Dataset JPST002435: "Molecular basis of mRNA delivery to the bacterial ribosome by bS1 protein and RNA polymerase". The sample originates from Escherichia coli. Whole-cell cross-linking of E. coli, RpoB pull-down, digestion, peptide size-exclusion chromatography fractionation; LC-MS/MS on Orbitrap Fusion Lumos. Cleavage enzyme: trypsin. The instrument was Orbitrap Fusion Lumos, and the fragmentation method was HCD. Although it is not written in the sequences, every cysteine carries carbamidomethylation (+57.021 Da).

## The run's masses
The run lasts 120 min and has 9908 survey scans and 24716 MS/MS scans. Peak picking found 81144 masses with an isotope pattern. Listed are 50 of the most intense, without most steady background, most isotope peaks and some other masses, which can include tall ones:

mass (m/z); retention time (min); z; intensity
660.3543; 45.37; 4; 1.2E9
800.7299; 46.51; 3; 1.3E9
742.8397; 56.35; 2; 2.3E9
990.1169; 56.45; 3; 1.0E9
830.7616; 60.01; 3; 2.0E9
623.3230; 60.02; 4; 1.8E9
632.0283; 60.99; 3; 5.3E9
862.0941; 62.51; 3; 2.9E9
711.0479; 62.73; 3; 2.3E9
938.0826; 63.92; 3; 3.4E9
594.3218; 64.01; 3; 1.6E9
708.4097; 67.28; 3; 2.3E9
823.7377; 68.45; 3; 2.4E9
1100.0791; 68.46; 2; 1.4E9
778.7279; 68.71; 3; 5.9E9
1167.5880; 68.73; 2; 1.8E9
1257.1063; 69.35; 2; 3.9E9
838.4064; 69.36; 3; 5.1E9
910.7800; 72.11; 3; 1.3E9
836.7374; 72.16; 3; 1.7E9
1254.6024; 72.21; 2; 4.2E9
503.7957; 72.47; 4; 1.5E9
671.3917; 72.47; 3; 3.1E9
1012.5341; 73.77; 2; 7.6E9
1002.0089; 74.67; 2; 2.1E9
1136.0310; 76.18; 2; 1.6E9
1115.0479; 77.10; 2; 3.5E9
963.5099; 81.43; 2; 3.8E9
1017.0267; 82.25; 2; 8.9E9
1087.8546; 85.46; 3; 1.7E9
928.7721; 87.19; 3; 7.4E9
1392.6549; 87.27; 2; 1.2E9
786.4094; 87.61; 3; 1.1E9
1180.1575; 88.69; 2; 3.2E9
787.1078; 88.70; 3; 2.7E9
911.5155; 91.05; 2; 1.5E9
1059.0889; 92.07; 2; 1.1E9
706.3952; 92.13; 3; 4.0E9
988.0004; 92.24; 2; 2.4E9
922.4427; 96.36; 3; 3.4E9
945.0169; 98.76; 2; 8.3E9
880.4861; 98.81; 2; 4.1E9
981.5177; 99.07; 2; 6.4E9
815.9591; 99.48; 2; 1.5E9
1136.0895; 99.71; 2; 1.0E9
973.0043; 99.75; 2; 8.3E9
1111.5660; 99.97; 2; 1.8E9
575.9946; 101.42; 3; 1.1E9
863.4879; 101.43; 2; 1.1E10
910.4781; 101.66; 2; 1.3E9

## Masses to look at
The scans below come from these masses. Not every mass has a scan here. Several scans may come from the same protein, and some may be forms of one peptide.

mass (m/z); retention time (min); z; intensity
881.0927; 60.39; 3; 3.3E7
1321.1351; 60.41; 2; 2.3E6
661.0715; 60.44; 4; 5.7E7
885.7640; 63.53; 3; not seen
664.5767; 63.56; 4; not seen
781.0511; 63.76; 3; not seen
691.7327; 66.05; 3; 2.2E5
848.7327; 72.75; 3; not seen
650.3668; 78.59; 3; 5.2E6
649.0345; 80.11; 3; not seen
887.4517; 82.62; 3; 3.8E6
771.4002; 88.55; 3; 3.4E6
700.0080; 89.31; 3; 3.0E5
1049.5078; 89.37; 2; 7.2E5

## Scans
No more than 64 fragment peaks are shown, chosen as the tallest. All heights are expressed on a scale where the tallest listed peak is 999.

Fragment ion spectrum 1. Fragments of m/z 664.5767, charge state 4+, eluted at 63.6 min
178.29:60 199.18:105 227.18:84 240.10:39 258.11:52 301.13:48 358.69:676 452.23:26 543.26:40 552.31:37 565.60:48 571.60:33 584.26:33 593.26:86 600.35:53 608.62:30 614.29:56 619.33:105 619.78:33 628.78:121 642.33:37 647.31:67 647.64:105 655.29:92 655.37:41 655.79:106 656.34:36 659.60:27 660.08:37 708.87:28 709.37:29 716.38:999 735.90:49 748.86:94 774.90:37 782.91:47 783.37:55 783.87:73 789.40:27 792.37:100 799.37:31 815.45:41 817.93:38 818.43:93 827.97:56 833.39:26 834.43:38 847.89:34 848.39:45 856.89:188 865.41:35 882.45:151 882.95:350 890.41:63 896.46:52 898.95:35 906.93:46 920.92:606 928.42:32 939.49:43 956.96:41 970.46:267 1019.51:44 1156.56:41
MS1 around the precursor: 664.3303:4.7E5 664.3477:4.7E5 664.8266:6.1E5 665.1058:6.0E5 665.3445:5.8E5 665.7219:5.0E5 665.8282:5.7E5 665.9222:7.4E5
Shortlist:
  HYEIVFMVHPDQSEQVPGMIE(+14.02)R (likely, 80%)
  none of these (unlikely, 20%)
Source protein: Small ribosomal subunit protein bS6 (rpsF, P0A4D1), if the peptide is right
Peak annotations: y5 619.33; y6 +P 716.38; y6++ 358.69; y7 +V 815.45; b2 +HY 301.13; b4 +EI 543.26; b5 +V 642.33; b6 +F 789.40; b8 +MV 1019.51; b9 +H 1156.56; b12++ +PDQ 748.86; b13++ +S 792.37; b14++ +E 856.89; b14+++ 571.60; b15++ +Q 920.92; b15+++ 614.29; b16++ +V 970.46; b16+++ 647.31; b13-H2O++ 783.37; b14-H2O++ 847.89; b14-NH3++ 848.39; parent-H2O++++ 660.08; internal-EQ-H2O 240.10; internal-EQ 258.11; b16+++ iso1 647.64; b13-H2O++ iso1 783.87

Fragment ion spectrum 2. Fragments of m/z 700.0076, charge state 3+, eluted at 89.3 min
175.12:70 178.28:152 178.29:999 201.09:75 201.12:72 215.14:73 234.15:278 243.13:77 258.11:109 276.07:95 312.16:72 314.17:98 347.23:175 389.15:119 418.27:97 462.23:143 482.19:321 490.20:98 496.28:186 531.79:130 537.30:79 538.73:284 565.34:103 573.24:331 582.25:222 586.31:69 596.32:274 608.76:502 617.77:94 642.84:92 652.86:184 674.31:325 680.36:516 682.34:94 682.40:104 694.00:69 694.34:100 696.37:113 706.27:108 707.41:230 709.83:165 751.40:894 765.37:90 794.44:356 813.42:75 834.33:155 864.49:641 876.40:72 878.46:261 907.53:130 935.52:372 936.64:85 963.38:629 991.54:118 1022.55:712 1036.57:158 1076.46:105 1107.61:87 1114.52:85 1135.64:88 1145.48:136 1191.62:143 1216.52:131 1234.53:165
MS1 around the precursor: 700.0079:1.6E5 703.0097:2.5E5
Shortlist:
  CDITSEQELSALADFAISK (confident, 99%)
Source protein: 7alpha-hydroxysteroid dehydrogenase (hdhA, P0AET9)
Peak annotations: y2 +SK 234.15; y3 +I 347.23; y4 +A 418.27; y5 +F 565.34; y6 +D 680.36; y7 +A 751.40; y8 +L 864.49; y9 +A 935.52; y10 +S 1022.55; y11 +L 1135.64; b2 +CD 276.07; b3 +I 389.15; b4 +T 490.20; b6 +SE 706.27; b7 +Q 834.33; b8 +E 963.38; b9 +L 1076.46; b11 +SA 1234.53; y4-NH3++ 201.12; b10-H2O 1145.48; b11-H2O 1216.52; parent-H2O+++ 694.00; parent-NH3+++ 694.34; internal-IT 215.14; internal-EL 243.13; internal-EQ 258.11

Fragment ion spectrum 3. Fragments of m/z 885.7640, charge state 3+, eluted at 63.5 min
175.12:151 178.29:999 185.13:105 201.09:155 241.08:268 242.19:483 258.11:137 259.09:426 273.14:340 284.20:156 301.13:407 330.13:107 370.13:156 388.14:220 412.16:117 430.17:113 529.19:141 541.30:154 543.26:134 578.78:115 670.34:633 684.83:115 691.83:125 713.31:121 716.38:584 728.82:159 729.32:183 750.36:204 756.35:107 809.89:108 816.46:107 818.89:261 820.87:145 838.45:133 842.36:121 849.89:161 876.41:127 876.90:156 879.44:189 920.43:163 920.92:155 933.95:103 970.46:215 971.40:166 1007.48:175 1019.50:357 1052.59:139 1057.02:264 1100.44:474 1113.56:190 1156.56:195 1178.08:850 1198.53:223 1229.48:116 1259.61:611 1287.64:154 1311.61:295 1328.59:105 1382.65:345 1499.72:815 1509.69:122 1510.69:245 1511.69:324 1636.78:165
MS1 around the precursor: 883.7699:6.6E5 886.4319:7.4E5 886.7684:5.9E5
Shortlist:
  HYEIVFMVHPDQSEQVPGMIE(+14.02)R (likely, 80%)
  none of these (unlikely, 20%)
Source protein: Small ribosomal subunit protein bS6 (rpsF, P0A4D1), if the peptide is right
Peak annotations: y1 +R 175.12; y6 716.38; y11 1287.64; y13 +PD 1499.72; y13++ 750.36; y14 +H 1636.78; y14++ 818.89; y16++ +MV 933.95; y17++ +F 1007.48; y18++ +V 1057.02; y19++ +I 1113.56; y20++ +E 1178.08; y21++ +Y 1259.61; b2 +HY 301.13; b3 +E 430.17; b4 +I 543.26; b7 +VFM 920.43; b8 +V 1019.50; b9 +H 1156.56; b9++ 578.78; b11++ +PD 684.83; b15++ 920.92; b16++ +V 970.46; y14-H2O++ 809.89; b3-H2O 412.16; a2 273.14; internal-EQ 258.11

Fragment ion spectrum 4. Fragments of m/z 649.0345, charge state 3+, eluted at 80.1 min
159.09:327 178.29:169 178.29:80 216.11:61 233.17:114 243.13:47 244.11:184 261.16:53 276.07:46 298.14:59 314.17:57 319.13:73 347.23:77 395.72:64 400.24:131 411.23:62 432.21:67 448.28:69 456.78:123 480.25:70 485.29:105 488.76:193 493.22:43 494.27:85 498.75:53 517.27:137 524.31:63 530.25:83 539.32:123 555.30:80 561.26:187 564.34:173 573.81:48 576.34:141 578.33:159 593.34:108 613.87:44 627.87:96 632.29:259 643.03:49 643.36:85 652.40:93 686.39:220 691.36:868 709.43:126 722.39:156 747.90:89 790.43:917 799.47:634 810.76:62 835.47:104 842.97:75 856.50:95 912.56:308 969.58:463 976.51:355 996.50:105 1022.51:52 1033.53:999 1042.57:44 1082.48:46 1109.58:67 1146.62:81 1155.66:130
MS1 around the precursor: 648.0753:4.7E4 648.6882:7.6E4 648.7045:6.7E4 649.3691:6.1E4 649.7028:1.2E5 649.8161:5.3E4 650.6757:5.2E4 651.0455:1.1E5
Shortlist:
  FIKPAELLGWVDQTSLK (confident, 99%)
Source protein: Ubiquinone biosynthesis O-methyltransferase (ubiG, Q8XE29)
Peak annotations: y3 +SLK 347.23; y4 +T 448.28; y5 +Q 576.34; y6 +D 691.36; y7 +V 790.43; y7++ 395.72; y8 +W 976.51; y8++ 488.76; y9 +G 1033.53; y9++ 517.27; y10 +L 1146.62; y10++ 573.81; y15++ 842.97; b2 +FI 261.16; b6 686.39; b7 +L 799.47; b7++ 400.24; b8 +L 912.56; b8++ 456.78; b9 +G 969.58; b9++ 485.29; b10 +W 1155.66; b10++ 578.33; b11++ +V 627.87; y8-NH3++ 480.25; a2 233.17; parent-H2O+++ 643.03; parent-NH3+++ 643.36; internal-GW-CO 216.11; internal-EL 243.13; internal-GW 244.11; internal-PAE 298.14; internal-AEL 314.17; internal-PAEL 411.23; internal-PAELL 524.31; imm(W) 159.09

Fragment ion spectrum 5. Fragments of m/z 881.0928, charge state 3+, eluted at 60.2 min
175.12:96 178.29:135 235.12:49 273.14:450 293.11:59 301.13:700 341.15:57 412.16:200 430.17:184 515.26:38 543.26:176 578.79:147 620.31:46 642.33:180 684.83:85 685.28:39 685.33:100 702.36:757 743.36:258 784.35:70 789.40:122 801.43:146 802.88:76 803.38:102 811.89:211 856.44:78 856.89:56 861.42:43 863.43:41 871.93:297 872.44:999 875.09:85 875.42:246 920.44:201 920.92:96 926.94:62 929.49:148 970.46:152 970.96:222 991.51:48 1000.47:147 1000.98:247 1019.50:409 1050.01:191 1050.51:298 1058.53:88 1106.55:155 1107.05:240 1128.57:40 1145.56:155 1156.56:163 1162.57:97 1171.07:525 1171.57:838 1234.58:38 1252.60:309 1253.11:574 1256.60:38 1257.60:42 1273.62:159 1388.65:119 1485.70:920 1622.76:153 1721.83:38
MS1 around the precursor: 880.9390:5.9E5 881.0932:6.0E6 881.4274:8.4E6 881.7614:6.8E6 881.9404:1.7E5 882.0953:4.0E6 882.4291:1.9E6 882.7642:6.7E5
Shortlist:
  HYEIVFMVHPDQSEQVPGMIER (confident, 99%)
Source protein: Small ribosomal subunit protein bS6 (rpsF, P0A4D1)
Peak annotations: y1 +R 175.12; y6 702.36; y7 +V 801.43; y8 +Q 929.49; y9 +E 1058.53; y10 +S 1145.56; y11 +Q 1273.62; y12 +D 1388.65; y13 +P 1485.70; y13++ 743.36; y14 +H 1622.76; y14++ 811.89; y15 +V 1721.83; y15++ 861.42; y16++ +M 926.94; y17++ +F 1000.47; y18++ +V 1050.01; y19++ +I 1106.55; y20++ +E 1171.07; y21++ +Y 1252.60; b2 +HY 301.13; b3 +E 430.17; b4 +I 543.26; b5 +V 642.33; b6 +F 789.40; b7 +M 920.44; b8 +V 1019.50; b9 +H 1156.56; b9++ 578.79; b11++ +PD 684.83; b14++ +QSE 856.89; b15++ +Q 920.92; b16++ +V 970.46; y6-NH3 685.33; y11-NH3 1256.60; y14-H2O++ 802.88; y20-NH3++ 1162.57; b3-H2O 412.16; a2 273.14; a4 515.26; a8 991.51; a9 1128.57; parent-H2O+++ 875.09; parent-NH3+++ 875.42; internal-HP 235.12; internal-YE 293.11; internal-PDQ 341.15; internal-PDQSEQ 685.28; y14-H2O++ iso1 803.38; b16++ iso1 970.96; y17++ iso1 1000.98; y18++ iso1 1050.51; y19++ iso1 1107.05; y20++ iso1 1171.57; y21++ iso1 1253.11; y11-NH3 iso1 1257.60

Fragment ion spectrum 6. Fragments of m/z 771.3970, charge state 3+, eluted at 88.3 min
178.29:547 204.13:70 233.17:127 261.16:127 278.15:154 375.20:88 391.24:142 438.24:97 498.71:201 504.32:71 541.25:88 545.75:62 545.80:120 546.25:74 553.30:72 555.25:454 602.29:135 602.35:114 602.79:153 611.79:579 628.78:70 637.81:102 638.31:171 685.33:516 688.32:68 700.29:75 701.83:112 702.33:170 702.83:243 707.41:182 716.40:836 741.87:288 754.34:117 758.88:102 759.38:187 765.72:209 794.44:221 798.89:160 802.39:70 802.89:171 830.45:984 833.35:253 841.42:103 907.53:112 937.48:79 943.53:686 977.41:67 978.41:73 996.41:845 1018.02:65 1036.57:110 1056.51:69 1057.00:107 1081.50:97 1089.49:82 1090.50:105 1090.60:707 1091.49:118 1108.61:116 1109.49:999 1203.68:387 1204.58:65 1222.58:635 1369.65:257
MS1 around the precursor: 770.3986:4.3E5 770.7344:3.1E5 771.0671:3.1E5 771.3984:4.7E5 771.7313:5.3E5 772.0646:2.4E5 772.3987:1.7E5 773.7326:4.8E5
Shortlist:
  YRPADDDYILFLNPDIIMK (confident, 99%)
Source protein: Rhamnosyltransferase WbbL (wbbL, P36667)
Peak annotations: y2 +MK 278.15; y3 +I 391.24; y4 +I 504.32; y6 +PD 716.40; y7 +N 830.45; y8 +L 943.53; y9 +F 1090.60; y9++ 545.80; y10 +L 1203.68; y10++ 602.35; b7 833.35; b8 +Y 996.41; b8++ 498.71; b9 +I 1109.49; b9++ 555.25; b10 +L 1222.58; b10++ 611.79; b11 +F 1369.65; b11++ 685.33; b12++ +L 741.87; b13++ +N 798.89; b17++ 1018.02; b9-H2O 1091.49; b9-H2O++ 546.25; b10-H2O 1204.58; b10-H2O++ 602.79; a9 1081.50; parent-NH3+++ 765.72; internal-LF-CO 233.17; internal-LF 261.16; internal-FLN 375.20

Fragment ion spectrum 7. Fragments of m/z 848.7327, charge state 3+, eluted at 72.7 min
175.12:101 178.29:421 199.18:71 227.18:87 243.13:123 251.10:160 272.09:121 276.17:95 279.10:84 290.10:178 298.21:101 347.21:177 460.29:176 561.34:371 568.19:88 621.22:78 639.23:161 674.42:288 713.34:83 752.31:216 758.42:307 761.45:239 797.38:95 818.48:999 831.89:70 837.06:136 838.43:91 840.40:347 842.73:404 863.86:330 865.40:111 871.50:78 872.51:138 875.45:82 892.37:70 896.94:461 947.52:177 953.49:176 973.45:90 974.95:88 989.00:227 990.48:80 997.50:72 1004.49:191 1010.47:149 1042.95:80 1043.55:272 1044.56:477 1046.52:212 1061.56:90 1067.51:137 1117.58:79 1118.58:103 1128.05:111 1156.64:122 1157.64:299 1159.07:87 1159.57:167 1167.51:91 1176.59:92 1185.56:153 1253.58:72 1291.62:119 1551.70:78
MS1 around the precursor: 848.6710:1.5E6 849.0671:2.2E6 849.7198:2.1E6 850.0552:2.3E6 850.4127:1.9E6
Shortlist:
  SSDYDAIIKEMDDNEGSLTLATR (confident, 99%)
Source protein: Bifunctional purine biosynthesis protein PurH (purH, Q8X611)
Peak annotations: y1 +R 175.12; y2 +T 276.17; y3 +A 347.21; y4 +L 460.29; y5 +T 561.34; y6 +L 674.42; y7 +S 761.45; y8 +G 818.48; y9 +E 947.52; y10 +N 1061.56; y11 +D 1176.59; y12 +D 1291.62; y14 +EM 1551.70; y15++ +K 840.40; y16++ +I 896.94; y17++ +I 953.49; y18++ +A 989.00; y19++ +D 1046.52; y20++ +Y 1128.05; y21++ +D 1185.56; b3 +SSD 290.10; b5 +YD 568.19; b6 +A 639.23; b7 +I 752.31; b8 +I 865.40; b11 +KEM 1253.58; b15++ 863.86; b16++ +G 892.37; b19++ +SLT 1042.95; y10-H2O 1043.55; y11-NH3 1159.57; y15-NH3++ 831.89; b3-H2O 272.09; b6-H2O 621.22; parent-H2O+++ 842.73; internal-II-CO 199.18; internal-II 227.18; internal-DY-CO 251.10; internal-DY 279.10; internal-AII 298.21

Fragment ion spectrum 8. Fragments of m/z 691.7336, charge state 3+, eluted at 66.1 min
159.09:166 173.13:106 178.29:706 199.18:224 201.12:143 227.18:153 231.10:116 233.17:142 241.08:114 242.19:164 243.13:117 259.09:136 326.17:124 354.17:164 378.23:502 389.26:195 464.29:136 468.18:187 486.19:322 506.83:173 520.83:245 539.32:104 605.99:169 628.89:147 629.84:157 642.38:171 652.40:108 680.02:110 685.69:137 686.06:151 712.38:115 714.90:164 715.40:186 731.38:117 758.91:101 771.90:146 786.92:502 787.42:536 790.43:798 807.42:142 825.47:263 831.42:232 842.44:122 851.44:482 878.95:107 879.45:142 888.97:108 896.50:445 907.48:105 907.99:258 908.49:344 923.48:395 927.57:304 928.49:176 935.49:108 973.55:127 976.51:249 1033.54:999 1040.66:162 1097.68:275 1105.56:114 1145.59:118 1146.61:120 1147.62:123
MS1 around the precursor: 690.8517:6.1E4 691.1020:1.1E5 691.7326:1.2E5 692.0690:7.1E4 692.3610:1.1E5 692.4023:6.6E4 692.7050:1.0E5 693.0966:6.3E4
Relative to scan 4, the neutral mass is about 128.10 Da heavier. Recurring here: that scan's y7, y8, y9 and y10. Moved by the same mass, divided by the ion's charge: that scan's b2 to 389.26 (b3 here), b7 to 927.57 (b8 here), b7++ to 464.29 (b8++ here), b8 to 1040.66 (b9 here), b8++ to 520.83 (b9++ here).
Shortlist:
  KFIKPAELLGWVDQTSLK (probable, 90%)
Source protein: Ubiquinone biosynthesis O-methyltransferase (ubiG, Q8XE29)
Peak annotations: y7 790.43; y8 +W 976.51; y9 +G 1033.54; y10 +L 1146.61; b3 +KFI 389.26; b8 927.57; b8++ 464.29; b9 +L 1040.66; b9++ 520.83; b10 +G 1097.68; b11++ +W 642.38; y2-H2O 242.19; parent-NH3+++ 686.06; imm(W) 159.09; y10 iso1 1147.62

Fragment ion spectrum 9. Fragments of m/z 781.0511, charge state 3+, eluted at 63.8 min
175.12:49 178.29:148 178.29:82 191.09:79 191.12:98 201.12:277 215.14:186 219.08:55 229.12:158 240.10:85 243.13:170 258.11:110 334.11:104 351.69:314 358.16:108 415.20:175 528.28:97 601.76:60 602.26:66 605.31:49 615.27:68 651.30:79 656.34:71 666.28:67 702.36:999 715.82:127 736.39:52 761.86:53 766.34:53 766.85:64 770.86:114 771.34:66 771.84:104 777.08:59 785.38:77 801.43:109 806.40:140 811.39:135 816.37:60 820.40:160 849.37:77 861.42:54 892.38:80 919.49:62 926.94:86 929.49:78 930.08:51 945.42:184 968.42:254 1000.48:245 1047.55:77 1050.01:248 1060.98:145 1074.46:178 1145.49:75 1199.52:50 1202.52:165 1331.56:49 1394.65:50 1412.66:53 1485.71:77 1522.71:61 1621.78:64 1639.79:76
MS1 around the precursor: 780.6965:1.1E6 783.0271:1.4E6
Relative to scan 5, the neutral mass is about 300.13 Da lighter. Recurring here: that scan's y6, y7, y8, y13, y15++, y16++, y17++ and y18++. Shifted by that mass, divided by the ion's charge: that scan's b4 to 243.13 (b2 here), b15++ to 770.86 (b13++ here), b16++ to 820.40 (b14++ here).
Shortlist:
  EIVFMVHPDQSEQVPGMIER (confident, 99%)
Source protein: Small ribosomal subunit protein bS6 (rpsF, P0A4D1)
Peak annotations: y1 +R 175.12; y5 605.31; y6 +P 702.36; y6++ 351.69; y7 +V 801.43; y8 +Q 929.49; y13 1485.71; y15++ +VH 861.42; y16++ +M 926.94; y17++ +F 1000.48; y18++ +V 1050.01; b2 +EI 243.13; b12 1412.66; b13++ +Q 770.86; b14 +V 1639.79; b14++ 820.40; b12-H2O 1394.65; b13-H2O 1522.71; b13-H2O++ 761.86; b14-H2O 1621.78; b14-H2O++ 811.39; a2 215.14; internal-EQ-H2O 240.10; internal-EQ 258.11

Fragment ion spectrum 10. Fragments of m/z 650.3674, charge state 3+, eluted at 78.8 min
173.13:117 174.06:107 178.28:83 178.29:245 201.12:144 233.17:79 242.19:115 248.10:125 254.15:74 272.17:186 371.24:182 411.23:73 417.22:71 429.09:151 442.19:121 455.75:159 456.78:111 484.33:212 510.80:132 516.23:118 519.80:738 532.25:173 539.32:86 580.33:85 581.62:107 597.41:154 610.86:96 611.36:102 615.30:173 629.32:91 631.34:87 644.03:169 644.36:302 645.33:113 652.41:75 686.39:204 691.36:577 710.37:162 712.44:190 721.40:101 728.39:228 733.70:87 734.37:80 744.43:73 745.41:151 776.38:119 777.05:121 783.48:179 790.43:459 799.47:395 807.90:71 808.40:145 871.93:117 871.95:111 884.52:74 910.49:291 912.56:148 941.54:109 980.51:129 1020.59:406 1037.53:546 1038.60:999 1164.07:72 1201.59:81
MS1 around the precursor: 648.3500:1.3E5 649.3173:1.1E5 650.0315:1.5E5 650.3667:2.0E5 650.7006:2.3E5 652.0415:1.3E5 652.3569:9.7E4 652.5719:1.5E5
Shortlist:
  FIKPAELLGW(+3.99)VDQTSLK (possible, 40%)
  none of these (possible, 60%)
Source protein: Ubiquinone biosynthesis O-methyltransferase (ubiG, Q8XE29), if the peptide is right
Peak annotations: y6 691.36; y7 +V 790.43; y8 +W(+3.99) 980.51; y9 +G 1037.53; b6 686.39; b7 +L 799.47; b8 +L 912.56; b8++ 456.78; b10++ +GW(+3.99) 580.33; y2-H2O 242.19; b3-H2O 371.24; a2 233.17; parent-H2O+++ 644.36; internal-PAEL 411.23

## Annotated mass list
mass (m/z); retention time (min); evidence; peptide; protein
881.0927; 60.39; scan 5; HYEIVFMVHPDQSEQVPGMIER; rpsF
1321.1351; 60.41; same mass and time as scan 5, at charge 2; HYEIVFMVHPDQSEQVPGMIER; rpsF
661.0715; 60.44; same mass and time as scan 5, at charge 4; HYEIVFMVHPDQSEQVPGMIER; rpsF
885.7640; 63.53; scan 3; HYEIVFMVHPDQSEQVPGMIE(+14.02)R (uncertain); rpsF, if the peptide is right
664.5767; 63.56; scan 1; HYEIVFMVHPDQSEQVPGMIE(+14.02)R (uncertain); rpsF, if the peptide is right
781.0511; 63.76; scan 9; EIVFMVHPDQSEQVPGMIER; rpsF
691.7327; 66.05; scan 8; KFIKPAELLGWVDQTSLK; ubiG
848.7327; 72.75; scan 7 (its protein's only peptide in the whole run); SSDYDAIIKEMDDNEGSLTLATR; purH (rests on one peptide)
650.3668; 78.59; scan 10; FIKPAELLGW(+3.99)VDQTSLK (only a guess); ubiG, if the peptide is right
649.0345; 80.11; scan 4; FIKPAELLGWVDQTSLK; ubiG
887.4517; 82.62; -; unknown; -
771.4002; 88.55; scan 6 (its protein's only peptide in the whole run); YRPADDDYILFLNPDIIMK; wbbL (rests on one peptide)
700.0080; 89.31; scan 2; CDITSEQELSALADFAISK; hdhA
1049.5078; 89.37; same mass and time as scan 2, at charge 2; CDITSEQELSALADFAISK; hdhA

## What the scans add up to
- Scans 4 and 8: 2 peptides of Ubiquinone biosynthesis O-methyltransferase (ubiG, Q8XE29). These scans cover residues 190-207 of its 240 residues. Scan 10 may belong here too.
- Scans 5 and 9: 2 peptides of Small ribosomal subunit protein bS6 (rpsF, P0A4D1). These scans cover residues 3-24 of its 131 residues. Scans 1 and 3 may belong here too.